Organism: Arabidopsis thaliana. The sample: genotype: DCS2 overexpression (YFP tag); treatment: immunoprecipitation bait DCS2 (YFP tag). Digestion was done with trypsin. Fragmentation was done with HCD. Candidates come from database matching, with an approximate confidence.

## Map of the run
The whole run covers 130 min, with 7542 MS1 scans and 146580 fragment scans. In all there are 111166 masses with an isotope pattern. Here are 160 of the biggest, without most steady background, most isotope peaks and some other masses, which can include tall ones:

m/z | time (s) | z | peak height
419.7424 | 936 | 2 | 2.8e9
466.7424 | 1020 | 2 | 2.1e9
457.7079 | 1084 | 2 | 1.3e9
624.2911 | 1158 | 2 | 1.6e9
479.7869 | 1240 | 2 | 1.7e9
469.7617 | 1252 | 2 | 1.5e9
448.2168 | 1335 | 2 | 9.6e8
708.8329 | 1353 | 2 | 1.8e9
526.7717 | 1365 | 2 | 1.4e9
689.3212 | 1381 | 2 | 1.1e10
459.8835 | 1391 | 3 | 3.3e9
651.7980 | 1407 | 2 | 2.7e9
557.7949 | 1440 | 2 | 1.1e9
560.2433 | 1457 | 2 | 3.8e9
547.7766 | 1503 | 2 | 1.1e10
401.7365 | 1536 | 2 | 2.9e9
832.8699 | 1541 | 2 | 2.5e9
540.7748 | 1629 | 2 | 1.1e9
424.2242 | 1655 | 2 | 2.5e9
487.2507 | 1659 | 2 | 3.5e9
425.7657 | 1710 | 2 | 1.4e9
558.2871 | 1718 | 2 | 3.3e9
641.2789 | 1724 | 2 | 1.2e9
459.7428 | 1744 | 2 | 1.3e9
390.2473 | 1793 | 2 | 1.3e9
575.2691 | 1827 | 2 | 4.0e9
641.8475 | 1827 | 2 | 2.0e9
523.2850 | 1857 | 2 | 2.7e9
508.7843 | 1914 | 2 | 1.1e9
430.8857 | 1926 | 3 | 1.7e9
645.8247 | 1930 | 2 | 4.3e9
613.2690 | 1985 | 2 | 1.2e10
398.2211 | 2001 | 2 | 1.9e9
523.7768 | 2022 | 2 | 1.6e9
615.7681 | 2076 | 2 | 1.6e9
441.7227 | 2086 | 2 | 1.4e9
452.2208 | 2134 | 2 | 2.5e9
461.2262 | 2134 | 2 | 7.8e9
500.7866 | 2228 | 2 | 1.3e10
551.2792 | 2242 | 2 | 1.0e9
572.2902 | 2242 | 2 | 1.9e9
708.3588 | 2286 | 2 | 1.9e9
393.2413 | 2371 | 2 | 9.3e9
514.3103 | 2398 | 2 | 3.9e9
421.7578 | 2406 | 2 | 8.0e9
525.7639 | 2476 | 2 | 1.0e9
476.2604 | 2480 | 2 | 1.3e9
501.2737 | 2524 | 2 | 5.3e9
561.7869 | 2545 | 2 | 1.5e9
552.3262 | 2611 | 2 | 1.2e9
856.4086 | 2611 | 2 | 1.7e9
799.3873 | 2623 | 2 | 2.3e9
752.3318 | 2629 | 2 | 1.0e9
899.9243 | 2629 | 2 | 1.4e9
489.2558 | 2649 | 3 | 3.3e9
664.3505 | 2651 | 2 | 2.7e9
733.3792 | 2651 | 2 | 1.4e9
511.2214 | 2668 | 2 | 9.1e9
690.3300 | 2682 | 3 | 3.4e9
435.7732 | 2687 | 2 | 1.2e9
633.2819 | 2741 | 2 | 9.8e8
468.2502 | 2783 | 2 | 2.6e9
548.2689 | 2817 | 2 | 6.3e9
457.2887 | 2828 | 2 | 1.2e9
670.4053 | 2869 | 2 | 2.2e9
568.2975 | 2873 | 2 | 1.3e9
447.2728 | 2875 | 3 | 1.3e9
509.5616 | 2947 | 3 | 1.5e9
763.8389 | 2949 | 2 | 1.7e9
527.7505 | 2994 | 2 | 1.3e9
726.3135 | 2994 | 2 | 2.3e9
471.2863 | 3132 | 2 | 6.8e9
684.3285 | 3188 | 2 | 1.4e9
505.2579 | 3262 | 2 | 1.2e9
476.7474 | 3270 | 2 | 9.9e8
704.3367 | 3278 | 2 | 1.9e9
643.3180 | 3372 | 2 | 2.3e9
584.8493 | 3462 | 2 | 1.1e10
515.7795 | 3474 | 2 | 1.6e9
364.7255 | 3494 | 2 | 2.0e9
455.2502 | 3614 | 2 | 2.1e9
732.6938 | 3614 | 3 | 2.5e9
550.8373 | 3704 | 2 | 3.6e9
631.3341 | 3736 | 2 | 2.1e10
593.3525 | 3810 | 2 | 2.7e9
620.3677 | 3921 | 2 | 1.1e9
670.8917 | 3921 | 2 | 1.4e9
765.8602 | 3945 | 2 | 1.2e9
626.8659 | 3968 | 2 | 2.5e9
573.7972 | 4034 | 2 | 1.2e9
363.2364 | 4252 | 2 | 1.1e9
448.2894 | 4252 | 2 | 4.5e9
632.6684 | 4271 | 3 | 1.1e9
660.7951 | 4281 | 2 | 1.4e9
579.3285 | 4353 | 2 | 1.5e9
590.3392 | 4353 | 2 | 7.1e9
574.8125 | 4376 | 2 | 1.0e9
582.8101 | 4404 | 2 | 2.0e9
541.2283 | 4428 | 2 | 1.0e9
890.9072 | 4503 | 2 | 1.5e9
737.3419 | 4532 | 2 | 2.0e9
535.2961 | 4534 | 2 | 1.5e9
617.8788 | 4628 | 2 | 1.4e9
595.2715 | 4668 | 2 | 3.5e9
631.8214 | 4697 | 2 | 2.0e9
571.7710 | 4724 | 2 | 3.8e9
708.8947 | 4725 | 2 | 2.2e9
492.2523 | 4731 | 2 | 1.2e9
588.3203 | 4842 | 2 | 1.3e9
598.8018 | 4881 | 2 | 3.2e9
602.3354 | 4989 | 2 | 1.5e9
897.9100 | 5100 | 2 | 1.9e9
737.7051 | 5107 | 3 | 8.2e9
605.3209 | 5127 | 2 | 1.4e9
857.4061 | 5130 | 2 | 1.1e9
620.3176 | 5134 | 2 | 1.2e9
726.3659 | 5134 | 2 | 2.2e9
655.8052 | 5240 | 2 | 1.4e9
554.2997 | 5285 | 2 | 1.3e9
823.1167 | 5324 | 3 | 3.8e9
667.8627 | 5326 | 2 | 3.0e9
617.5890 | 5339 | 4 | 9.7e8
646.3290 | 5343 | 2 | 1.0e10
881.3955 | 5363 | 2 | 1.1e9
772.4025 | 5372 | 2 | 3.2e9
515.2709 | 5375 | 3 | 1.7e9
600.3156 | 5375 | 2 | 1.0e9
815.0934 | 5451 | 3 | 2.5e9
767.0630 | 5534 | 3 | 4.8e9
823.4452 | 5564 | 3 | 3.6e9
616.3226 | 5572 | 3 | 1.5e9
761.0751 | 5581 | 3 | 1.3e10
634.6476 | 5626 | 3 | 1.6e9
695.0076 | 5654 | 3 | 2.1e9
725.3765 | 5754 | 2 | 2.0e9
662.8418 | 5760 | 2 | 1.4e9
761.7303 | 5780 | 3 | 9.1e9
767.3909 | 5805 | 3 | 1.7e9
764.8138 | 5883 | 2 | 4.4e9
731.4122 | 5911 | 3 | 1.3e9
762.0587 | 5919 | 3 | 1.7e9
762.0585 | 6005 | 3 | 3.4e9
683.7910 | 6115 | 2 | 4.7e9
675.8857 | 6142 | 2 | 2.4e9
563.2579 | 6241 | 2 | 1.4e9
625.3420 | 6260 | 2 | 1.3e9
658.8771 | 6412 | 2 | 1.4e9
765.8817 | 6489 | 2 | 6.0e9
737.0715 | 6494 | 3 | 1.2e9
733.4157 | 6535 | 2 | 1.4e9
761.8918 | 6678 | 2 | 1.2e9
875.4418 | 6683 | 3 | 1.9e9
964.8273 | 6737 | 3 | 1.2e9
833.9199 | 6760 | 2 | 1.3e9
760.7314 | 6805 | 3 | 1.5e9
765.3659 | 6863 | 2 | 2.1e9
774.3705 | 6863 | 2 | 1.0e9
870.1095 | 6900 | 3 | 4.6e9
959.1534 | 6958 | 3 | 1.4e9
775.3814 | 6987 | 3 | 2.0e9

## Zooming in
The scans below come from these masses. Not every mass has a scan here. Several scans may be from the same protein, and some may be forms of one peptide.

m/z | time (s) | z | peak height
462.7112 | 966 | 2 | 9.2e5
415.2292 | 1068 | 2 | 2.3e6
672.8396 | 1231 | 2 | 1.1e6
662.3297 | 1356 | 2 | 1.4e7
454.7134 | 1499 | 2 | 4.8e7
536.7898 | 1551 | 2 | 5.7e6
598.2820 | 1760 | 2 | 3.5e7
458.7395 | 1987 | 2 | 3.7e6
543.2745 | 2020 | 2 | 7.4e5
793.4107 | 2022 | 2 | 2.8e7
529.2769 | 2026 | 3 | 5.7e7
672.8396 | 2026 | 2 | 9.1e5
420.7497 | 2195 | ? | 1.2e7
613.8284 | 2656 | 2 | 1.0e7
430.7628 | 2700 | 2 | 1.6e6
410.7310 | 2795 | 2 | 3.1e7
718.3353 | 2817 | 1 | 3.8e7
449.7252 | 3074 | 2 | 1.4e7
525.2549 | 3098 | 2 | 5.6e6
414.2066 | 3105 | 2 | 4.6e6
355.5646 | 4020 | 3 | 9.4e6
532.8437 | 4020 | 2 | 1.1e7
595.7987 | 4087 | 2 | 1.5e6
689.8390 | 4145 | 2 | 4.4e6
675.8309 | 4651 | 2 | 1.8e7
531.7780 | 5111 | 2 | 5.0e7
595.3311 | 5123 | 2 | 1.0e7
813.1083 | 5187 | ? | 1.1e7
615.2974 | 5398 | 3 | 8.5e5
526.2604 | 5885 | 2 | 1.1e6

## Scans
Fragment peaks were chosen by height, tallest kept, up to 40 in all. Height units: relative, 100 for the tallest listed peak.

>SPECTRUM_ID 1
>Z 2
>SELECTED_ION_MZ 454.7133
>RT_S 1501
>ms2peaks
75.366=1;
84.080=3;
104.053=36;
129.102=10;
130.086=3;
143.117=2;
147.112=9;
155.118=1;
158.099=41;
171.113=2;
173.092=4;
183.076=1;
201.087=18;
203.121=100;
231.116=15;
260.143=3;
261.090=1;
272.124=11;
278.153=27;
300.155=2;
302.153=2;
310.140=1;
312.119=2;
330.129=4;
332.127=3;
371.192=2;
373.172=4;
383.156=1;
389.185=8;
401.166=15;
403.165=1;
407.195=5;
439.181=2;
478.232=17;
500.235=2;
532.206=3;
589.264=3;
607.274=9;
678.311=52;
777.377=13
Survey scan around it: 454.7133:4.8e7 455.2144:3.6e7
Rank 1: MVAEAEMK, probability 99%
Protein: Magnesium protoporphyrin IX methyltransferase, chloroplastic (CHLM, Q9SW18)
Peak assignments:
mz,ion
84.080,imm. K-NH3
104.053,imm. M
129.102,y1-H2O
130.086,y1-NH3
143.117,int(VA-CO)
147.112,y1
171.113,int(VA)
173.092,int(AE-CO)
183.076,int(AE-H2O)
201.087,int(AE)
203.121,a2
231.116,b2
260.143,y2-H2O
261.090,int(EM)
272.124,int(AEA)
278.153,y2
300.155,int(VAE)
302.153,b3
312.119,int(EAE-H2O)
330.129,int(EAE)
332.127,int(AEM)
371.192,int(VAEA)
389.185,y3-H2O
401.166,int(AEAE)
407.195,y3
478.232,y4
589.264,y5-H2O
607.274,y5
678.311,y6
777.377,y7

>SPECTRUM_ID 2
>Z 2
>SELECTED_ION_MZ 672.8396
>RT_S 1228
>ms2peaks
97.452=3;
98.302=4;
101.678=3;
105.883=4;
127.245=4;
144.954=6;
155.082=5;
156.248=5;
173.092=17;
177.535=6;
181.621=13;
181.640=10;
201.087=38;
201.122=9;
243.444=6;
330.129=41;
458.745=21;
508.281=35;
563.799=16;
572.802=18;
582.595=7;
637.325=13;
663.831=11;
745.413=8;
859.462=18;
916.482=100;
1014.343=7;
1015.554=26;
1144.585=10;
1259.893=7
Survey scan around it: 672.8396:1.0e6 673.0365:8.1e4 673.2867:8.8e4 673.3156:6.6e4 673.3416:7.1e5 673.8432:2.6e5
Rank 1: AEEVGGGDKEVVR, probability 99%
Protein: Magnesium protoporphyrin IX methyltransferase, chloroplastic (CHLM, Q9SW18)
Peak assignments:
mz,ion
173.092,a2
201.087,b2
330.129,b3
458.745,y9²⁺
508.281,y10²⁺
563.799,y11-H2O²⁺
572.802,y11²⁺
637.325,y12²⁺
663.831,precursor-H2O²⁺
745.413,y6
859.462,y8
916.482,y9
1015.554,y10
1144.585,y11

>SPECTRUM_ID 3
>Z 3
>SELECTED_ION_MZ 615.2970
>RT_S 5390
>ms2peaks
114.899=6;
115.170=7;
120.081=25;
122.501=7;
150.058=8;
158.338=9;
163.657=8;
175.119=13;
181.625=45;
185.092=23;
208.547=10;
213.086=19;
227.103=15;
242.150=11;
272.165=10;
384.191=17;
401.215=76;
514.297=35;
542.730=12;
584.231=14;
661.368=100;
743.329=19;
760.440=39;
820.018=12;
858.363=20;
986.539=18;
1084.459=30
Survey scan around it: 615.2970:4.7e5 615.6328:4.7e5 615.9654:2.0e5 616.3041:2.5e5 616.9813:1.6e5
Rank 1: DPDTWKDPEVFLPER, probability 99%
Protein: Cytochrome P450 71B34 (CYP71B34, Q9LIP6) (or a close relative)
Peak assignments:
mz,ion
120.081,imm. F
175.119,y1
185.092,a2
213.086,b2
227.103,int(PE)
384.191,y3-NH3
401.215,y3
514.297,y4
542.730,b9²⁺
661.368,y5
743.329,b6
760.440,y6
858.363,b7
986.539,y8
1084.459,b9

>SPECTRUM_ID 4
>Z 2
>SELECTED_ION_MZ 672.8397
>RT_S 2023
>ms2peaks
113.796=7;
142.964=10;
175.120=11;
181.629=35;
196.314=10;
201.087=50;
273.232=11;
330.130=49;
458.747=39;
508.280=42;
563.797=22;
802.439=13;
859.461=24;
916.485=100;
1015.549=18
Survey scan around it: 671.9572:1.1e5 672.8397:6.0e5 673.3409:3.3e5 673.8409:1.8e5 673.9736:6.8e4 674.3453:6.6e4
Same precursor as scan 2, but 13 min later. Recurring here: scan 2's b2, b3, y8, y9, y9²⁺, y10 and y10²⁺.
Rank 1: AEEVGGGDKEVVR, probability 99%
Protein: Magnesium protoporphyrin IX methyltransferase, chloroplastic (CHLM, Q9SW18)
Peak assignments:
mz,ion
175.120,y1
201.087,b2
330.130,b3
458.747,y9²⁺
508.280,y10²⁺
563.797,y11-H2O²⁺
802.439,y7
859.461,y8
916.485,y9
1015.549,y10

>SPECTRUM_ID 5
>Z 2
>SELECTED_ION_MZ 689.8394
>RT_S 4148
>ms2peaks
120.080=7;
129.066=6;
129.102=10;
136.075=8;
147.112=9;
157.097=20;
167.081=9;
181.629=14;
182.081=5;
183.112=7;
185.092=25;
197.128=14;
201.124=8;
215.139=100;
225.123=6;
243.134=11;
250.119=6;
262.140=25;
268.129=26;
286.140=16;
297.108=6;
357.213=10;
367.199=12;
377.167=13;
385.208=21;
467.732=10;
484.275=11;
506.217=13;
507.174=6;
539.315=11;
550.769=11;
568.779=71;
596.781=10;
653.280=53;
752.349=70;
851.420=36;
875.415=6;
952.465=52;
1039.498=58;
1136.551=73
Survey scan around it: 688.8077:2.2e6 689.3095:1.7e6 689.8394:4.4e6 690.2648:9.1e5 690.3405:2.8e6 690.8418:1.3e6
Rank 1: EIPSTVVFEDDK, probability 99%
Protein: Adenylylsulfatase HINT1 (HINT1, Q8GUN2)
Peak assignments:
mz,ion
120.080,imm. F
129.102,y1-H2O
147.112,y1
157.097,int(PS-CO)
167.081,int(PS-H2O)
183.112,int(TV-H2O)
185.092,int(PS)
201.124,int(TV)
215.139,a2
225.123,b2-H2O
243.134,b2
262.140,y2
268.129,int(PST-H2O)
286.140,int(PST)
377.167,y3
385.208,int(PSTV)
467.732,y8-H2O²⁺
484.275,int(PSTVV)
507.174,int(FEDD)
568.779,y10²⁺
653.280,y5
752.349,y6
851.420,y7
952.465,y8
1039.498,y9
1136.551,y10

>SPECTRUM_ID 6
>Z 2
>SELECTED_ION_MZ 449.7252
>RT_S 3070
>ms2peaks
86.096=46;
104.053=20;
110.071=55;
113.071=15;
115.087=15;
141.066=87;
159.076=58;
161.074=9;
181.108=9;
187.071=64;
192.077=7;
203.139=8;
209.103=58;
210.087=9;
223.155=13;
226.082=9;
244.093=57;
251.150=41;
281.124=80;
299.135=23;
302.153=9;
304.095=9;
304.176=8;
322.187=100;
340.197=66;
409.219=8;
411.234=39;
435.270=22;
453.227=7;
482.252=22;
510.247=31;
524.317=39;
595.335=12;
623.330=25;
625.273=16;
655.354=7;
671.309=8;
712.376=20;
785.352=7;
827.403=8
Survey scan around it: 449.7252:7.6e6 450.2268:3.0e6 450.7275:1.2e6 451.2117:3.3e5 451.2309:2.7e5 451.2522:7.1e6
Rank 1: ADGMIAHLA, probability 99%
Protein: Magnesium protoporphyrin IX methyltransferase, chloroplastic (CHLM, Q9SW18)
Peak assignments:
mz,ion
86.096,imm. L/I
104.053,imm. M
110.071,imm. H
159.076,a2
181.108,int(AH-CO)
187.071,b2
203.139,y2
209.103,int(AH)
223.155,int(HL-CO)
226.082,b3-H2O
244.093,b3
251.150,int(HL)
302.153,int(GMI)
304.095,int(DGM)
322.187,y3-H2O
340.197,y3
411.234,y4
435.270,int(IAHL)
453.227,int(MIAH)
524.317,y5
655.354,y6
712.376,y7
827.403,y8

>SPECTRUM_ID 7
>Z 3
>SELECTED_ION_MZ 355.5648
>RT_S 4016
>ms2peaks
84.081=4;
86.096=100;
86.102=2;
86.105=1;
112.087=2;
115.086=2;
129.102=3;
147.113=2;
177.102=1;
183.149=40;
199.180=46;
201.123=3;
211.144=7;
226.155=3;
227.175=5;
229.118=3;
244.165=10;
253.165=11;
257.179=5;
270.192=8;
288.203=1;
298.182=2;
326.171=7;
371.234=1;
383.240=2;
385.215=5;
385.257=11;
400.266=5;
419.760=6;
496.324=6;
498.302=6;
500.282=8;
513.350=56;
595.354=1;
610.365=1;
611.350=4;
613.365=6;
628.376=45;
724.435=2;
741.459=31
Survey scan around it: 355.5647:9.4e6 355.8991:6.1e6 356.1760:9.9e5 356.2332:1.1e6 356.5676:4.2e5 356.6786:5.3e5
Rank 1: LLPLDLRPK, probability 99%
Protein: Large ribosomal subunit protein uL29w (RPL35D, Q9LZ41) (or a close relative)
Peak assignments:
mz,ion
84.081,imm. K-NH3
86.096,imm. L/I
112.087,imm. R-NH3
129.102,y1-H2O
147.113,y1
183.149,int(LP-CO)
199.180,a2
201.123,int(LD-CO)
211.144,int(LP)
226.155,y2-H2O
227.175,b2
229.118,int(LD)
244.165,y2
257.179,y4²⁺
270.192,int(LR)
326.171,int(PLD)
371.234,y6²⁺
383.240,y3-NH3
400.266,y3
419.760,y7²⁺
496.324,y4-NH3
498.302,int(LDLR)
513.350,y4
595.354,int(PLDLR)
610.365,y5-H2O
611.350,y5-NH3
628.376,y5
724.435,y6-NH3
741.459,y6

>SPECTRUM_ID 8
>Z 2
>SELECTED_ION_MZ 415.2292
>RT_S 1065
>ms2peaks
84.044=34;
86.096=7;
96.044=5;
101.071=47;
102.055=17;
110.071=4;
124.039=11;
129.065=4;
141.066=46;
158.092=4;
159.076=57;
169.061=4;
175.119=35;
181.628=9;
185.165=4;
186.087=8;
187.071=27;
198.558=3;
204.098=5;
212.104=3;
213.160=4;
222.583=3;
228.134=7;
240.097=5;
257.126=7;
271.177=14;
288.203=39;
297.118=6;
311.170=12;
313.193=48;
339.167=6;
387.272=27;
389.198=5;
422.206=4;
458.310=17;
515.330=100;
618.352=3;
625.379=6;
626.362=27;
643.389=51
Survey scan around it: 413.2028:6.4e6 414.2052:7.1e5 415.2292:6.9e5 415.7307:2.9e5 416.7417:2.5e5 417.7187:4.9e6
Rank 1: GEQGAVIR, probability 99%
Protein: Profilin-1 (PRF1, Q42449)
Peak assignments:
mz,ion
84.044,imm. E-H2O
86.096,imm. L/I
101.071,imm. Q
102.055,imm. E
129.065,int(GA)
158.092,y1-NH3
159.076,a2
169.061,b2-H2O
175.119,y1
185.165,int(VI-CO)
186.087,int(QG)
187.071,b2
213.160,int(VI)
228.134,int(GAV)
257.126,int(QGA)
271.177,y2-NH3
288.203,y2
297.118,b3-H2O
387.272,y3
458.310,y4
515.330,y5
626.362,y6-NH3
643.389,y6

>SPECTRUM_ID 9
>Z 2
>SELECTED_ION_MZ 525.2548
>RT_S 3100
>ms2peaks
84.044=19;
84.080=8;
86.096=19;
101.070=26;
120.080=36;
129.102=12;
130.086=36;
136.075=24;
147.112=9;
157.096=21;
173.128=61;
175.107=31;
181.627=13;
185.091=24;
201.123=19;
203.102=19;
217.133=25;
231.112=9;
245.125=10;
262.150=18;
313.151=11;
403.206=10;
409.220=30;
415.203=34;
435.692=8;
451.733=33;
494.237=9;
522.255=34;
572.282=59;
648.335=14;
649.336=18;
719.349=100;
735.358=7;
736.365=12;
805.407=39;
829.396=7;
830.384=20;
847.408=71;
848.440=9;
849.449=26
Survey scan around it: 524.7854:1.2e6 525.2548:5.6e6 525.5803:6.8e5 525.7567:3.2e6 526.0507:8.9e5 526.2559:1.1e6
Rank 1: TTQFYFSR, probability 99%
Protein: Magnesium protoporphyrin IX methyltransferase, chloroplastic (CHLM, Q9SW18)
Peak assignments:
mz,ion
84.044,imm. Q-NH3
101.070,imm. Q
120.080,imm. F
136.075,imm. Y
175.107,a2
185.091,b2-H2O
203.102,b2
245.125,y2-NH3
262.150,y2
313.151,b3-H2O
409.220,y3
415.203,y6-H2O²⁺
572.282,y4
719.349,y5
829.396,y6-H2O
830.384,y6-NH3
847.408,y6

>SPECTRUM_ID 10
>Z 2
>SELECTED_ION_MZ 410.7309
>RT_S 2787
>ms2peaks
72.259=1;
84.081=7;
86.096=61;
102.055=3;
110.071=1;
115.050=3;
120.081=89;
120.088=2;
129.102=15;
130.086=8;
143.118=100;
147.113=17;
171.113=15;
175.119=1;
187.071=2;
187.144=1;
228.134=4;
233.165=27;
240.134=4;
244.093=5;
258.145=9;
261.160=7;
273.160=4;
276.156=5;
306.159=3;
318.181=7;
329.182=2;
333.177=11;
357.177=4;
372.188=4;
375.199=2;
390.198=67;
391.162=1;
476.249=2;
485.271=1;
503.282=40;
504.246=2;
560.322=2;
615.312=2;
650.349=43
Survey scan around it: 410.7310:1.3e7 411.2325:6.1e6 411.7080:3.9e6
Rank 1: GLFLGGEK, probability 99%
Protein: Profilin-1 (PRF1, Q42449) (or a close relative)
Peak assignments:
mz,ion
84.081,imm. K-NH3
86.096,imm. L/I
102.055,imm. E
115.050,int(GG)
120.081,imm. F
129.102,y1-H2O
130.086,y1-NH3
143.118,a2
147.113,y1
171.113,b2
187.071,int(GE)
228.134,int(LGG)
233.165,int(LF-CO)
244.093,int(GGE)
258.145,y2-H2O
261.160,int(LF)
276.156,y2
318.181,b3
333.177,y3
357.177,int(LGGE)
372.188,y4-H2O
375.199,int(FLGG)
390.198,y4
485.271,y5-H2O
503.282,y5
650.349,y6

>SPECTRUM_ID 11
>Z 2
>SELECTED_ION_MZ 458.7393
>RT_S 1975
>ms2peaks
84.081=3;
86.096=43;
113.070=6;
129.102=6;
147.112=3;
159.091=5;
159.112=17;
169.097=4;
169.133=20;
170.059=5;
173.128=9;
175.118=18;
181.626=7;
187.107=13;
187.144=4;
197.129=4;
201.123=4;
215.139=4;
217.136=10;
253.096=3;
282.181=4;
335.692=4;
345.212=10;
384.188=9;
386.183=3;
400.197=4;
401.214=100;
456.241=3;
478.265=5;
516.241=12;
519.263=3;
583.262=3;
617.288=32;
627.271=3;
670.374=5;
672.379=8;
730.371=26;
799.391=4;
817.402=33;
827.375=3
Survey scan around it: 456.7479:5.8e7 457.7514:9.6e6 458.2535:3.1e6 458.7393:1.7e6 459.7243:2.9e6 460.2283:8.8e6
Rank 1: VSLTDPER, probability 99%
Protein: Magnesium protoporphyrin IX methyltransferase, chloroplastic (CHLM, Q9SW18)
Peak assignments:
mz,ion
86.096,imm. L/I
159.112,a2
169.097,b2-H2O
173.128,int(SL-CO)
175.118,y1
187.107,b2
187.144,int(LT-CO)
197.129,int(LT-H2O)
201.123,int(SL)
215.139,int(LT)
282.181,b3-H2O
384.188,y3-NH3
400.197,y7-H2O²⁺
401.214,y3
516.241,y4
617.288,y5
730.371,y6
799.391,y7-H2O
817.402,y7

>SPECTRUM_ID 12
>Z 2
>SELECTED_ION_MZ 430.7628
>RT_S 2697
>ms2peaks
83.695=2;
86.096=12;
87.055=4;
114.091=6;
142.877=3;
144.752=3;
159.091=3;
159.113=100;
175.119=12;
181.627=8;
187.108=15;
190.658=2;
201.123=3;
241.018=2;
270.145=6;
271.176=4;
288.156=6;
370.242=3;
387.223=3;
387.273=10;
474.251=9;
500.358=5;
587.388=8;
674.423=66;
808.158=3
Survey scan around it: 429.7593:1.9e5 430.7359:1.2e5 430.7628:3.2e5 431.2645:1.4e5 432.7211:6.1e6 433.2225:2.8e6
Rank 1: SVSSIVLR, probability 99%
Protein: hypothetical protein (AT9943_LOCUS15881, A0A7G2F1H6)
Peak assignments:
mz,ion
86.096,imm. L/I
159.113,a2
175.119,y1
187.108,b2
201.123,int(SI)
270.145,int(SSI-H2O)
271.176,y2-NH3
288.156,int(SSI)
370.242,y3-NH3
387.223,int(VSSI)
387.273,y3
474.251,b5
500.358,y4
587.388,y5
674.423,y6

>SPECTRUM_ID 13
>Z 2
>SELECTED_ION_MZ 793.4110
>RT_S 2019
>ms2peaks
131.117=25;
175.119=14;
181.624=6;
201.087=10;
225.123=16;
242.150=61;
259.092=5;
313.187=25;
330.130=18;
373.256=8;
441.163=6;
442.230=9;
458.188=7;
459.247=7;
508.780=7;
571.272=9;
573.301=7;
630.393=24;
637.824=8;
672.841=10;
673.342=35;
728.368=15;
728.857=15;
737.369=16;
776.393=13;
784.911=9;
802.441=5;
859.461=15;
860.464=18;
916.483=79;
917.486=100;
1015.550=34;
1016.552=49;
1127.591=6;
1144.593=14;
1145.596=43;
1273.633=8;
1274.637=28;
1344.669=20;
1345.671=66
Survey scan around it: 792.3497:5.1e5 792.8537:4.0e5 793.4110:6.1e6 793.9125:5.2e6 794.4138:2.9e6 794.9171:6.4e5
Relative to scan 4, this peptide measures about 241.14 Da heavier. Recurring here: that scan's y1, y7, y8, y9 and y10. Moved by the same mass: that scan's b2 to 442.230 (b4 here), b3 to 571.272 (b5 here).
Rank 1: LQAEEVGGGDKEVVR, probability 99%
Protein: Magnesium protoporphyrin IX methyltransferase, chloroplastic (CHLM, Q9SW18)
Peak assignments:
mz,ion
175.119,y1
201.087,int(AE)
225.123,b2-NH3
242.150,b2
259.092,int(EE)
313.187,b3
330.130,int(AEE)
373.256,y3
442.230,b4
458.188,int(QAEE)
571.272,b5
630.393,y5
672.841,y13²⁺
802.441,y7
859.461,y8
916.483,y9
1015.550,y10
1144.593,y11
1273.633,y12
1344.669,y13

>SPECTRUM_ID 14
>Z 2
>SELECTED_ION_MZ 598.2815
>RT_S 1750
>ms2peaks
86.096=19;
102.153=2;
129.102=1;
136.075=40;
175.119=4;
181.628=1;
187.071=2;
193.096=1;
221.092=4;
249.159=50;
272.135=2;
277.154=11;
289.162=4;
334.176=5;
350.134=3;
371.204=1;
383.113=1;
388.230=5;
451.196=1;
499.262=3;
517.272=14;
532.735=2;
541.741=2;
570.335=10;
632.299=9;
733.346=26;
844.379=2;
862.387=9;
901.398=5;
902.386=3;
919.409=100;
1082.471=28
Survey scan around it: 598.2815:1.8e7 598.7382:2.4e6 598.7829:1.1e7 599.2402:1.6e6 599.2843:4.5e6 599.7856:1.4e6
Rank 1: IYGETDEVNR, probability 99%
Protein: Magnesium protoporphyrin IX methyltransferase, chloroplastic (CHLM, Q9SW18)
Peak assignments:
mz,ion
86.096,imm. L/I
136.075,imm. Y
175.119,y1
187.071,int(GE)
193.096,int(YG-CO)
221.092,int(YG)
249.159,a2
272.135,y2-NH3
277.154,b2
289.162,y2
334.176,b3
350.134,int(YGE)
371.204,y3-NH3
388.230,y3
499.262,y4-H2O
517.272,y4
532.735,y9-H2O²⁺
541.741,y9²⁺
632.299,y5
733.346,y6
844.379,y7-H2O
862.387,y7
901.398,y8-H2O
902.386,y8-NH3
919.409,y8
1082.471,y9

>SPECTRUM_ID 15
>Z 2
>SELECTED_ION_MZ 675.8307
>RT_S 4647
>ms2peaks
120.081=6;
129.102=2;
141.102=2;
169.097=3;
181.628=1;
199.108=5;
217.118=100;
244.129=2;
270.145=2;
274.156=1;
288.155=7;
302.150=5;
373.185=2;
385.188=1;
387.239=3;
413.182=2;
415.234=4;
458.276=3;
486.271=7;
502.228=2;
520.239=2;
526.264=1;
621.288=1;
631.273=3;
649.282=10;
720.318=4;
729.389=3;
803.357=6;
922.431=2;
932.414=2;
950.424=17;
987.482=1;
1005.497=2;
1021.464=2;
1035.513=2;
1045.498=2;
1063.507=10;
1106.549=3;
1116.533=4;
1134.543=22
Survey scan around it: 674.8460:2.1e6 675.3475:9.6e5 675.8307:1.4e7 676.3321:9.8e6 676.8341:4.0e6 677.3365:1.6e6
Rank 1: KDFEEPGFLAPT, probability 99%
Protein: Profilin-1 (PRF1, Q42449)
Peak assignments:
mz,ion
120.081,imm. F
141.102,int(AP-CO)
169.097,int(AP)
199.108,y2-H2O
217.118,y2
244.129,b2
270.145,y3-H2O
288.155,y3
302.150,int(PGF)
373.185,b3-H2O
415.234,int(PGFL)
486.271,int(PGFLA)
502.228,b4-H2O
520.239,b4
621.288,a5
631.273,b5-H2O
649.282,b5
803.357,b7
922.431,a8
932.414,b8-H2O
950.424,b8
1035.513,a9
1045.498,b9-H2O
1063.507,b9
1106.549,a10
1116.533,b10-H2O
1134.543,b10

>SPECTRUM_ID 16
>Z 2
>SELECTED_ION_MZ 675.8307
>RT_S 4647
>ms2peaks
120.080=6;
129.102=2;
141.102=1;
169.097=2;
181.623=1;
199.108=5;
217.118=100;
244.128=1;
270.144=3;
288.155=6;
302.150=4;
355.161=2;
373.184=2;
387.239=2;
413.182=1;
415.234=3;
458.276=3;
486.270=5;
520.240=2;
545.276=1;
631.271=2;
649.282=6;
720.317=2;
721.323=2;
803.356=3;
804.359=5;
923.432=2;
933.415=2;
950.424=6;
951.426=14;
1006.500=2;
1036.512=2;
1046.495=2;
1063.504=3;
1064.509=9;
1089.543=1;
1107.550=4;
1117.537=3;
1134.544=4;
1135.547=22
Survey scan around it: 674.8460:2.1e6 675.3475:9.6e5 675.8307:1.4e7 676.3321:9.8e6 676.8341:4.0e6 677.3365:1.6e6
The same precursor as scan 15 and at about the same time. Recurring here: that scan's b4, b5, b7, b8, b9, b10, y2 and y3.
Rank 1: KDFEEPGFLAPT, probability 99%
Protein: Profilin-1 (PRF1, Q42449)
Peak assignments:
mz,ion
120.080,imm. F
141.102,int(AP-CO)
169.097,int(AP)
199.108,y2-H2O
217.118,y2
244.128,b2
270.144,y3-H2O
288.155,y3
302.150,int(PGF)
373.184,b3-H2O
415.234,int(PGFL)
486.270,int(PGFLA)
520.240,b4
631.271,b5-H2O
649.282,b5
803.356,b7
950.424,b8
1063.504,b9
1134.544,b10

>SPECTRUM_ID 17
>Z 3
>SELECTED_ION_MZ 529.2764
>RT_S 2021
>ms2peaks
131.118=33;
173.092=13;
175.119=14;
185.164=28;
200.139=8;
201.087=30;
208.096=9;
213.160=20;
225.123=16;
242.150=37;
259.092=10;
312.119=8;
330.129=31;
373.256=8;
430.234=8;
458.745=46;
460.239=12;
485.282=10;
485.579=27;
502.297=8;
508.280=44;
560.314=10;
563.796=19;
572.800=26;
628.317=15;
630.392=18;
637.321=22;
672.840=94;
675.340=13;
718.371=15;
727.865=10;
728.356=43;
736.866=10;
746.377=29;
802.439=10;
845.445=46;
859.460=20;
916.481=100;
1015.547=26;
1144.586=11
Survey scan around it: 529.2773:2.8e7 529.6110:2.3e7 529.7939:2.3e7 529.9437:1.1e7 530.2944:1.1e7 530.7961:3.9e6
The same neutral mass as scan 13, at another charge and at about the same time. The peaks in common include that scan's y3, y5, y7, y8, y9, y10, y11 and y13²⁺.
Rank 1: LQAEEVGGGDKEVVR, probability 99%
Protein: Magnesium protoporphyrin IX methyltransferase, chloroplastic (CHLM, Q9SW18)
Peak assignments:
mz,ion
173.092,int(AE-CO)
175.119,y1
201.087,int(AE)
225.123,b2-NH3
242.150,b2
259.092,int(EE)
312.119,int(AEE-H2O)
330.129,int(AEE)
373.256,y3
430.234,y8²⁺
458.745,y9²⁺
502.297,y4
508.280,y10²⁺
563.796,y11-H2O²⁺
572.800,y11²⁺
628.317,y12-H2O²⁺
630.392,y5
637.321,y12²⁺
672.840,y13²⁺
727.865,y14-H2O²⁺
728.356,y14-NH3²⁺
736.866,y14²⁺
802.439,y7
859.460,y8
916.481,y9
1015.547,y10
1144.586,y11

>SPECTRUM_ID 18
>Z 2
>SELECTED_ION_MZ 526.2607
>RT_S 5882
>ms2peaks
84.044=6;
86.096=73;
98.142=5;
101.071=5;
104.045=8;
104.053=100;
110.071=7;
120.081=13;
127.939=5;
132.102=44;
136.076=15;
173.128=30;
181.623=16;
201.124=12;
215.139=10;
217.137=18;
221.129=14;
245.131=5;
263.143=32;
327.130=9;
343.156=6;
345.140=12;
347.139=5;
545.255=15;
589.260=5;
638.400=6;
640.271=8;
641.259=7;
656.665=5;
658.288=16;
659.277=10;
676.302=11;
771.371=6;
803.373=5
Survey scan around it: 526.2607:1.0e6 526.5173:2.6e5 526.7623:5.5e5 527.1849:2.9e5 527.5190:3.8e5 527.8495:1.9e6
Rank 1: TVENTMLML, probability 99%
Protein: Magnesium protoporphyrin IX methyltransferase, chloroplastic (CHLM, Q9SW18)
Peak assignments:
mz,ion
84.044,imm. E-H2O
86.096,imm. L/I
104.053,imm. M
132.102,y1
173.128,a2
201.124,b2
245.131,y2-H2O
263.143,y2
327.130,int(ENT-H2O)
345.140,int(ENT)
347.139,int(NTM)
545.255,b5
658.288,b6-H2O
659.277,b6-NH3
676.302,b6
771.371,b7-H2O

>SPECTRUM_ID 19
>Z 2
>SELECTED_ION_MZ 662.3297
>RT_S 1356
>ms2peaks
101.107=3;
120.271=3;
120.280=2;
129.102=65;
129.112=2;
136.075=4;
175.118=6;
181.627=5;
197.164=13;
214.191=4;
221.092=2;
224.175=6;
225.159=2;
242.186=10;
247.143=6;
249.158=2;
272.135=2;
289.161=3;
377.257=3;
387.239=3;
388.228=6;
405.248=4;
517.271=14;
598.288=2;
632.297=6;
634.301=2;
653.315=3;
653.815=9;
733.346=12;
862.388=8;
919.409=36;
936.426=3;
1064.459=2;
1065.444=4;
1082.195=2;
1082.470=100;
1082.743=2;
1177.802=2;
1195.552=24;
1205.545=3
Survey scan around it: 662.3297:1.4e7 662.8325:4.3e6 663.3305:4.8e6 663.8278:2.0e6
Relative to scan 14, the neutral mass is about 128.10 Da heavier. The peaks in common include that scan's y2, y3, y4, y5, y6, y7, y8 and y9. Moved by the same mass: that scan's b2 to 405.248 (b3 here).
Rank 1: KIYGETDEVNR, probability 99%
Protein: Magnesium protoporphyrin IX methyltransferase, chloroplastic (CHLM, Q9SW18)
Peak assignments:
mz,ion
101.107,a1
129.112,imm. R
136.075,imm. Y
175.118,y1
214.191,a2
221.092,int(YG)
224.175,b2-H2O
225.159,b2-NH3
242.186,b2
272.135,y2-NH3
289.161,y2
377.257,a3
387.239,b3-H2O
388.228,y3
405.248,b3
517.271,y4
632.297,y5
653.815,precursor-NH3²⁺
733.346,y6
862.388,y7
919.409,y8
936.426,b8
1064.459,y9-H2O
1065.444,y9-NH3
1082.470,y9
1195.552,y10

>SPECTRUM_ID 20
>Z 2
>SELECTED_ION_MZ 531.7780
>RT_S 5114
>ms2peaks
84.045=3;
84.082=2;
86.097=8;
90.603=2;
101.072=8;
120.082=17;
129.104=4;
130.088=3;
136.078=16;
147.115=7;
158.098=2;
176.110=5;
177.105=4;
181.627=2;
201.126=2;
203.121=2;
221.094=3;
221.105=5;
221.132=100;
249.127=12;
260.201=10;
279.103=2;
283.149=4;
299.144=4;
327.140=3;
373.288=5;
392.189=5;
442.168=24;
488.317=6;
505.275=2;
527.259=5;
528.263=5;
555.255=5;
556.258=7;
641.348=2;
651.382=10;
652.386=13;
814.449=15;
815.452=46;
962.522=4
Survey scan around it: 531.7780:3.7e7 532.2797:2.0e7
Rank 1: TFYYDILK, probability 99%
Protein: Magnesium protoporphyrin IX methyltransferase, chloroplastic (CHLM, Q9SW18)
Peak assignments:
mz,ion
84.082,imm. K-NH3
86.097,imm. L/I
120.082,imm. F
129.104,y1-H2O
130.088,y1-NH3
136.078,imm. Y
147.115,y1
221.132,a2
249.127,b2
260.201,y2
279.103,int(YD)
299.144,int(YY-CO)
327.140,int(YY)
373.288,y3
392.189,int(YDI)
442.168,int(YYD)
488.317,y4
505.275,int(YDIL)
555.255,int(YYDI)
651.382,y5
814.449,y6

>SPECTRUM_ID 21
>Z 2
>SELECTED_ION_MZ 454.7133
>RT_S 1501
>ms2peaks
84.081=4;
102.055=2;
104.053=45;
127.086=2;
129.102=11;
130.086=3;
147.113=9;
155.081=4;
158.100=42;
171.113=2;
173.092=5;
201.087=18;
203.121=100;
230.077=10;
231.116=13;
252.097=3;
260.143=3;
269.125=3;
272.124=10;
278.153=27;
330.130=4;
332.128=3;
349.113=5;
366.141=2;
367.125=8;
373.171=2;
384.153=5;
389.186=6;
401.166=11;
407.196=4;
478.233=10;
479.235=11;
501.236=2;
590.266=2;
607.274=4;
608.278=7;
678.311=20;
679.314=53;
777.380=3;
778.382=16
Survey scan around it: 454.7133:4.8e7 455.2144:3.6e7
Same precursor as scan 1 and at about the same time. Recurring here: scan 1's b2, y1, y2, y3, y4, y5, y6 and y7.
Rank 1: MVAEAEMK, probability 99%
Protein: Magnesium protoporphyrin IX methyltransferase, chloroplastic (CHLM, Q9SW18)
Peak assignments:
mz,ion
84.081,imm. K-NH3
102.055,imm. E
104.053,imm. M
129.102,y1-H2O
130.086,y1-NH3
147.113,y1
171.113,int(VA)
173.092,int(AE-CO)
201.087,int(AE)
203.121,a2
231.116,b2
260.143,y2-H2O
272.124,int(AEA)
278.153,y2
330.130,int(EAE)
332.128,int(AEM)
389.186,y3-H2O
401.166,int(AEAE)
407.196,y3
478.233,y4
607.274,y5
678.311,y6
777.380,y7

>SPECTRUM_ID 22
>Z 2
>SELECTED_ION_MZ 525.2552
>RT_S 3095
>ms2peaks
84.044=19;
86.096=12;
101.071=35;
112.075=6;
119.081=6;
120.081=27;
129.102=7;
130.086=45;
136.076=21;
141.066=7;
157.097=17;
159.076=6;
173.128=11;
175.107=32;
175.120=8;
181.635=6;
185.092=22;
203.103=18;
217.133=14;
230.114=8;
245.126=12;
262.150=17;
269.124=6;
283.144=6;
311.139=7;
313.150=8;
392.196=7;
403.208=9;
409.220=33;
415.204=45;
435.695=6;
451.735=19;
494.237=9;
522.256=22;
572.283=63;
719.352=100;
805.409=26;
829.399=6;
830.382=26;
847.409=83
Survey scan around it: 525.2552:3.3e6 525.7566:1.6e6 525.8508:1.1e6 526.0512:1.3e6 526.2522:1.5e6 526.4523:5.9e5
The same precursor as scan 9 and at about the same time. Recurring here: that scan's b2, y2, y3, y4, y5 and y6.
Rank 1: TTQFYFSR, probability 99%
Protein: Magnesium protoporphyrin IX methyltransferase, chloroplastic (CHLM, Q9SW18)
Peak assignments:
mz,ion
84.044,imm. Q-NH3
101.071,imm. Q
120.081,imm. F
136.076,imm. Y
175.107,a2
175.120,y1
185.092,b2-H2O
203.103,b2
230.114,int(TQ)
245.126,y2-NH3
262.150,y2
283.144,int(FY-CO)
311.139,int(FY)
313.150,b3-H2O
392.196,y3-NH3
409.220,y3
415.204,y6-H2O²⁺
572.283,y4
719.352,y5
829.399,y6-H2O
830.382,y6-NH3
847.409,y6

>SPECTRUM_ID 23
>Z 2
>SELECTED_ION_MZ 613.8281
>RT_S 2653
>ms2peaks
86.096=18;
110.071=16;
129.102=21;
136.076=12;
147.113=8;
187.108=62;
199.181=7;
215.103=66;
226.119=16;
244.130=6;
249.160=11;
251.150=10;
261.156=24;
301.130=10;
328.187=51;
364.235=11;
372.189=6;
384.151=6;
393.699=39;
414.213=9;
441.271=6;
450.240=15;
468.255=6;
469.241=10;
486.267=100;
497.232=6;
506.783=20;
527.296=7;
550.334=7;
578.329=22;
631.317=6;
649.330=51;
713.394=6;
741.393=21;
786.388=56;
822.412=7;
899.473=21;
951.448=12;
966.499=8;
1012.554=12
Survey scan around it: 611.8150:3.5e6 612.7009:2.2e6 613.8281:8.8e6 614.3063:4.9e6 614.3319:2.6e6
Rank 1: DVLIHYPQNK, probability 99%
Protein: Magnesium protoporphyrin IX methyltransferase, chloroplastic (CHLM, Q9SW18)
Peak assignments:
mz,ion
86.096,imm. L/I
110.071,imm. H
129.102,y1-H2O
136.076,imm. Y
147.113,y1
187.108,a2
215.103,b2
226.119,int(PQ)
244.130,y2-NH3
251.150,int(IH)
261.156,y2
301.130,int(HY)
328.187,b3
364.235,int(LIH)
372.189,y3-NH3
393.699,y6²⁺
414.213,int(IHY)
441.271,b4
450.240,y7²⁺
468.255,y4-H2O
469.241,y4-NH3
486.267,y4
506.783,y8²⁺
527.296,int(LIHY)
550.334,a5
578.329,b5
649.330,y5
713.394,a6
741.393,b6
786.388,y6
899.473,y7
966.499,b8
1012.554,y8

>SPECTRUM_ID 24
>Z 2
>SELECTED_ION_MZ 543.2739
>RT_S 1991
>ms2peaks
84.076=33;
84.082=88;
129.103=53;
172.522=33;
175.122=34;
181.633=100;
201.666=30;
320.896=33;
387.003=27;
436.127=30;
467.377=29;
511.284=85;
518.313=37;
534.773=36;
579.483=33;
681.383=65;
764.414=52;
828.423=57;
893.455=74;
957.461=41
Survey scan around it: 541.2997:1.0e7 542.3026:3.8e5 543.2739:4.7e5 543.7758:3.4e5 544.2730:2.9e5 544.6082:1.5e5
Rank 1: KEM[Oxidation]YFPVR, probability 99%
Protein: Large ribosomal subunit protein uL29w (RPL35D, Q9LZ41)
Peak assignments:
mz,ion
84.082,imm. K-NH3
175.122,y1
511.284,precursor-CH4SO²⁺
518.313,y4
534.773,precursor-NH3²⁺
681.383,y5
828.423,y6
957.461,y7

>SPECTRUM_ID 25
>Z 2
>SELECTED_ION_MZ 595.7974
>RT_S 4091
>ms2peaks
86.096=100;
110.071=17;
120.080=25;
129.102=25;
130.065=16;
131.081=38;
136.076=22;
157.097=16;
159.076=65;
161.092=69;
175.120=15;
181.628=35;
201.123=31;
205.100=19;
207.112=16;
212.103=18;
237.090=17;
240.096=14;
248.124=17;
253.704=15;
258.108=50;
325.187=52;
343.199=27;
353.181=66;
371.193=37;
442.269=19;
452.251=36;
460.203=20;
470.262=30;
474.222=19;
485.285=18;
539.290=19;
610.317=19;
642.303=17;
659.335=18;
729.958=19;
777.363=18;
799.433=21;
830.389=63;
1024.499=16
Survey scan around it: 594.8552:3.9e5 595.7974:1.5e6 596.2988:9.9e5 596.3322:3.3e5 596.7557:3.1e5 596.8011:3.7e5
Rank 1: EGAIVSASDISAA, probability 99%
Protein: Magnesium protoporphyrin IX methyltransferase, chloroplastic (CHLM, Q9SW18)
Peak assignments:
mz,ion
86.096,imm. L/I
159.076,a2
161.092,y2
201.123,int(IS)
240.096,b3-H2O
248.124,y3
258.108,b3
343.199,y4-H2O
353.181,b4-H2O
371.193,b4
442.269,a5
452.251,b5-H2O
470.262,b5
610.317,b7-H2O
830.389,b9

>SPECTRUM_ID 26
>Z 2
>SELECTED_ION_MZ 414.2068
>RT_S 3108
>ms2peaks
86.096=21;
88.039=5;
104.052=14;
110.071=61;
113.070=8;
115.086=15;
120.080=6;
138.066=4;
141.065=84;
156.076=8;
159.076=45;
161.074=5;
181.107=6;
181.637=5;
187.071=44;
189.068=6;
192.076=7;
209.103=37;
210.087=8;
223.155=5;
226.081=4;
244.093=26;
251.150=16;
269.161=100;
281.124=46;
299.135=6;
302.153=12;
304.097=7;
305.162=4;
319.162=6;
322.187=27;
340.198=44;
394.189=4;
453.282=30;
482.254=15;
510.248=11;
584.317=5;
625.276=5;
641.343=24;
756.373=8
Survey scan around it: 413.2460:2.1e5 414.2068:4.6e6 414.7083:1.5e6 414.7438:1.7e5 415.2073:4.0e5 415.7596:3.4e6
Relative to scan 6, this peptide measures about 71.04 Da lighter. The peaks in common include scan 6's b2 and b3. Moved by the same mass: scan 6's y3 to 269.161 (y2 here), y4 to 340.198 (y3 here), y5 to 453.282 (y4 here), y6 to 584.317 (y5 here), y7 to 641.343 (y6 here).
Rank 1: ADGMIAHL, probability 99%
Protein: Magnesium protoporphyrin IX methyltransferase, chloroplastic (CHLM, Q9SW18)
Peak assignments:
mz,ion
86.096,imm. L/I
88.039,imm. D
104.052,imm. M
110.071,imm. H
159.076,a2
161.074,int(GM-CO)
181.107,int(AH-CO)
187.071,b2
189.068,int(GM)
209.103,int(AH)
226.081,b3-H2O
244.093,b3
251.150,y2-H2O
269.161,y2
302.153,int(GMI)
304.097,int(DGM)
322.187,y3-H2O
340.198,y3
453.282,y4
584.317,y5
641.343,y6
756.373,y7

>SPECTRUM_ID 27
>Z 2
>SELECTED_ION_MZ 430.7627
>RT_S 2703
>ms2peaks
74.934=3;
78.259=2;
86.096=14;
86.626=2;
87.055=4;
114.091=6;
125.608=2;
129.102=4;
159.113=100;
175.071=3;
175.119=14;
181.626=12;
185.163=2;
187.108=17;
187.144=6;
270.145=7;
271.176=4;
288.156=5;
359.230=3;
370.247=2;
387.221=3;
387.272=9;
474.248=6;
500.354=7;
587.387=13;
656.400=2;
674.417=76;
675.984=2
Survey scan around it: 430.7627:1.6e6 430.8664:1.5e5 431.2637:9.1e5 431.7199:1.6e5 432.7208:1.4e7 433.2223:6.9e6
Same precursor as scan 12 and at about the same time. Shared peaks include scan 12's b2, y1, y3, y4, y5 and y6.
Rank 1: SVSSIVLR, probability 99%
Protein: hypothetical protein (AT9943_LOCUS15881, A0A7G2F1H6)
Peak assignments:
mz,ion
86.096,imm. L/I
159.113,a2
175.071,int(SS)
175.119,y1
187.108,b2
270.145,int(SSI-H2O)
271.176,y2-NH3
288.156,int(SSI)
370.247,y3-NH3
387.221,int(VSSI)
387.272,y3
500.354,y4
587.387,y5
656.400,y6-H2O
674.417,y6

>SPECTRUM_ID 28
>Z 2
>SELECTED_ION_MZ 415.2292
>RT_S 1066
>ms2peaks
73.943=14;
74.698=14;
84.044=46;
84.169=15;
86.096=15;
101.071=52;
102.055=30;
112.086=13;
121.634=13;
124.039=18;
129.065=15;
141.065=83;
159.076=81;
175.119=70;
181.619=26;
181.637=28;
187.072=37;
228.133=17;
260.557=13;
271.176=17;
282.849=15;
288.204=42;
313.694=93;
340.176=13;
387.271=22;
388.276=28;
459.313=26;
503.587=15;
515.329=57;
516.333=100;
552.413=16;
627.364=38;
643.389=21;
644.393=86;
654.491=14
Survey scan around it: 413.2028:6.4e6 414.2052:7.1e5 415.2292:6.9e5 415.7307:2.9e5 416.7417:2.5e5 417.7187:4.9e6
The same precursor as scan 8 and at about the same time. Shared peaks include that scan's b2, y1, y2, y3, y5 and y6.
Rank 1: GEQGAVIR, probability 95%
Protein: Profilin-1 (PRF1, Q42449)
Peak assignments:
mz,ion
84.044,imm. E-H2O
86.096,imm. L/I
101.071,imm. Q
102.055,imm. E
112.086,imm. R-NH3
159.076,a2
175.119,y1
187.072,b2
228.133,int(GAV)
271.176,y2-NH3
288.204,y2
387.271,y3
515.329,y5
643.389,y6

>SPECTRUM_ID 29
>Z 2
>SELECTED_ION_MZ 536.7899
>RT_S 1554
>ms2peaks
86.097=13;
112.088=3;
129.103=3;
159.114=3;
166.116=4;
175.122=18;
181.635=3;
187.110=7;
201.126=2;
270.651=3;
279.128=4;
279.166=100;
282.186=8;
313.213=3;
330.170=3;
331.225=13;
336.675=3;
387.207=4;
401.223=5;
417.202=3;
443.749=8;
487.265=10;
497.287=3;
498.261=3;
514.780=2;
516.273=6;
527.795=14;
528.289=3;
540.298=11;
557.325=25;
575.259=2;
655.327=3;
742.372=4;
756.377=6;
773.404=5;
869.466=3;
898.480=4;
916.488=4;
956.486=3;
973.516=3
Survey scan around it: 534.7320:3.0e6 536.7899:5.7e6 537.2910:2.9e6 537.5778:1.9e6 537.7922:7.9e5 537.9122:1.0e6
Against scan 11, this peptide measures about 156.10 Da heavier. The peaks in common include that scan's b2 and y1. Moved by the same mass: that scan's y3 to 557.325 (y4 here), y5 to 773.404 (y6 here), y7 to 973.516 (y8 here).
Rank 1: VSLTDPERR, probability 99%
Protein: Magnesium protoporphyrin IX methyltransferase, chloroplastic (CHLM, Q9SW18)
Peak assignments:
mz,ion
86.097,imm. L/I
112.088,imm. R-NH3
159.114,a2
175.122,y1
187.110,b2
201.126,int(SL)
270.651,y4-NH3²⁺
279.166,y4²⁺
282.186,b3-H2O
313.213,y2-H2O
330.170,int(LTD)
331.225,y2
336.675,y5²⁺
387.207,y6²⁺
417.202,int(SLTD)
443.749,y7²⁺
487.265,y8²⁺
498.261,b5-H2O
516.273,b5
527.795,precursor-H2O²⁺
528.289,precursor-NH3²⁺
540.298,y4-NH3
557.325,y4
655.327,y5-NH3
742.372,b7
756.377,y6-NH3
773.404,y6
869.466,y7-NH3
898.480,b8
956.486,y8-NH3
973.516,y8

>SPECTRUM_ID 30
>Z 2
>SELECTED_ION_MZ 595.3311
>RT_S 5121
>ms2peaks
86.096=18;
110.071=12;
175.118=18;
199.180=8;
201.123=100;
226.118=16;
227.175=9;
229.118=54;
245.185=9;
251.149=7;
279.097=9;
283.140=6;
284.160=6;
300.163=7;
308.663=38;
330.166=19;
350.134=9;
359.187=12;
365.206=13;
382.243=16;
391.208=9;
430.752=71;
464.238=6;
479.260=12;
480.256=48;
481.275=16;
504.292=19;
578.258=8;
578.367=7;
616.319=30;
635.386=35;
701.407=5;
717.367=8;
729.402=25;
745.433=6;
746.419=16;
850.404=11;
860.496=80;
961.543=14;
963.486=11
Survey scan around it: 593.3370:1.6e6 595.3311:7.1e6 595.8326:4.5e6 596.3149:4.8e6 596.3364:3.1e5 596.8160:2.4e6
Rank 1: DITPQGPVHIL, probability 99%
Protein: Adenylylsulfatase HINT1 (HINT1, Q8GUN2)
Peak assignments:
mz,ion
86.096,imm. L/I
110.071,imm. H
201.123,a2
226.118,int(PQ)
227.175,y2-H2O
229.118,b2
245.185,y2
251.149,int(HI)
283.140,int(PQG)
330.166,b3
382.243,y3
391.208,int(GPVH)
430.752,y8²⁺
464.238,b9-H2O²⁺
479.260,int(PQGPV)
481.275,y9²⁺
578.367,y5
616.319,int(PQGPVH)
635.386,y6
746.419,y7-NH3
860.496,y8
961.543,y9

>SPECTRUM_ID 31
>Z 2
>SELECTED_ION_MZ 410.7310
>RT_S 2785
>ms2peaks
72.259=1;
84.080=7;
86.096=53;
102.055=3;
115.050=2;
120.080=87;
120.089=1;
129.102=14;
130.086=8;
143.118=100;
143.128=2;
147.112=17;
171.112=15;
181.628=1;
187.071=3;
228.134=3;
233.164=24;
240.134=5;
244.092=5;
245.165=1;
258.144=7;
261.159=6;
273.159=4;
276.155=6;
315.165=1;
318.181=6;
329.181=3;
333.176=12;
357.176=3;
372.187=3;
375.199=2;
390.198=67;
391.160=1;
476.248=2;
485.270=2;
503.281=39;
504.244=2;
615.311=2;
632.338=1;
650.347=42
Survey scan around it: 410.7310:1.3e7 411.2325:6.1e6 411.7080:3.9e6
Same precursor as scan 10 and at about the same time. Shared peaks include that scan's b2, b3, y1, y2, y3, y4, y5 and y6.
Rank 1: GLFLGGEK, probability 99%
Protein: Profilin-1 (PRF1, Q42449) (or a close relative)
Peak assignments:
mz,ion
84.080,imm. K-NH3
86.096,imm. L/I
102.055,imm. E
115.050,int(GG)
120.080,imm. F
129.102,y1-H2O
130.086,y1-NH3
143.118,a2
147.112,y1
171.112,b2
187.071,int(GE)
228.134,int(LGG)
233.164,int(LF-CO)
244.092,int(GGE)
258.144,y2-H2O
261.159,int(LF)
276.155,y2
315.165,y3-H2O
318.181,b3
333.176,y3
357.176,int(LGGE)
372.187,y4-H2O
375.199,int(FLGG)
390.198,y4
485.270,y5-H2O
503.281,y5
632.338,y6-H2O
650.347,y6

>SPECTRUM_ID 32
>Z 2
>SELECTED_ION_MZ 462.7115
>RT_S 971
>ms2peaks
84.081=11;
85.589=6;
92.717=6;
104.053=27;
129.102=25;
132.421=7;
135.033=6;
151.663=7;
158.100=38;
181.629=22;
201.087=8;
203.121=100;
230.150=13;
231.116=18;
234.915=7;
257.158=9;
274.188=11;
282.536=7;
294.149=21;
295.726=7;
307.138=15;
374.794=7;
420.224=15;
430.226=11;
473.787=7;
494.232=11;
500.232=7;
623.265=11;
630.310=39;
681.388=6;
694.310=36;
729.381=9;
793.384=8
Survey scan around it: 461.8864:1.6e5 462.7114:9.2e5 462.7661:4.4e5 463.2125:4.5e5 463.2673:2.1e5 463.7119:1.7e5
Against scan 1, the neutral mass is about 16.00 Da heavier. The peaks in common include that scan's b2. Shifted by that mass: scan 1's y2 to 294.149, y4 to 494.232, y5 to 623.265, y6 to 694.310, y7 to 793.384.
Rank 1: MVAEAEM[Oxidation]K, probability 99%
Protein: Magnesium protoporphyrin IX methyltransferase, chloroplastic (CHLM, Q9SW18)
Peak assignments:
mz,ion
84.081,imm. K-NH3
104.053,imm. M
129.102,y1-H2O
201.087,int(AE)
203.121,a2
230.150,y2-CH4SO
231.116,b2
294.149,y2
494.232,y4
623.265,y5
630.310,y6-CH4SO
694.310,y6
729.381,y7-CH4SO
793.384,y7

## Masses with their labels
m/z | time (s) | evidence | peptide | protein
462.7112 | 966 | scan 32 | MVAEAEM[Oxidation]K | CHLM
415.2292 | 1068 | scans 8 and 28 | GEQGAVIR | PRF1
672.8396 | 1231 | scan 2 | AEEVGGGDKEVVR | CHLM
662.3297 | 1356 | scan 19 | KIYGETDEVNR | CHLM
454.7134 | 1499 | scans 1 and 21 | MVAEAEMK | CHLM
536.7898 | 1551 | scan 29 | VSLTDPERR | CHLM
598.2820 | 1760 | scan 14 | IYGETDEVNR | CHLM
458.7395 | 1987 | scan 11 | VSLTDPER | CHLM
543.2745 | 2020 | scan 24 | KEM[Oxidation]YFPVR | RPL35D
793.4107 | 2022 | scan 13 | LQAEEVGGGDKEVVR | CHLM
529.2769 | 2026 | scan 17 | LQAEEVGGGDKEVVR | CHLM
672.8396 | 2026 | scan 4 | AEEVGGGDKEVVR | CHLM
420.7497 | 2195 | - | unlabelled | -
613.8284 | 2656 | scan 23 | DVLIHYPQNK | CHLM
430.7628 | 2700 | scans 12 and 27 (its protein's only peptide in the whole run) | SVSSIVLR | hypothetical protein (A0A7G2F1H6) (rests on one peptide)
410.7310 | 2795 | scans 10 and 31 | GLFLGGEK | PRF1 (or a close relative)
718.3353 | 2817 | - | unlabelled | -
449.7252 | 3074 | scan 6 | ADGMIAHLA | CHLM
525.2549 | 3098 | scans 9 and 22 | TTQFYFSR | CHLM
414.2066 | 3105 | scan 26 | ADGMIAHL | CHLM
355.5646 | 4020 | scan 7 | LLPLDLRPK | RPL35D (or a close relative)
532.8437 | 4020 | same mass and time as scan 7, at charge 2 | LLPLDLRPK | RPL35D (or a close relative)
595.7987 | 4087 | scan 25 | EGAIVSASDISAA | CHLM
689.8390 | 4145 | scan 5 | EIPSTVVFEDDK | HINT1
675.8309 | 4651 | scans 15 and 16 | KDFEEPGFLAPT | PRF1
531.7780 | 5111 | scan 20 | TFYYDILK | CHLM
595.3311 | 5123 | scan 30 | DITPQGPVHIL | HINT1
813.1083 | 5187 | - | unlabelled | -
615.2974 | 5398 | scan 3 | DPDTWKDPEVFLPER | CYP71B34 (or a close relative)
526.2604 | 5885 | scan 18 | TVENTMLML | CHLM

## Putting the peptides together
- Scans 1, 2, 4, 6, 9, 11, 13, 14, 17, 18, 19, 20, 21, 22, 23, 25, 26, 29 and 32: 14 peptides of Magnesium protoporphyrin IX methyltransferase, chloroplastic (CHLM, Q9SW18). These scans cover residues 69-77, 80-94, 107-117, 129-137, 165-185, 217-235, 250-257 and 298-305 of its 312 residues.
- Scans 5 and 30: 2 peptides of Adenylylsulfatase HINT1 (HINT1, Q8GUN2). These scans cover residues 45-56 and 62-72 of its 147 residues.
- Scans 7 and 24: 2 peptides of Large ribosomal subunit protein uL29w (RPL35D, Q9LZ41). These scans cover residues 78-86 and 110-117 of its 123 residues. 1 of the peptides could also come from a close relative.
- Scans 8, 10, 15, 16, 28 and 31: 3 peptides of Profilin-1 (PRF1, Q42449). These scans cover residues 52-71 and 77-84 of its 131 residues. 1 of the peptides could also come from a close relative.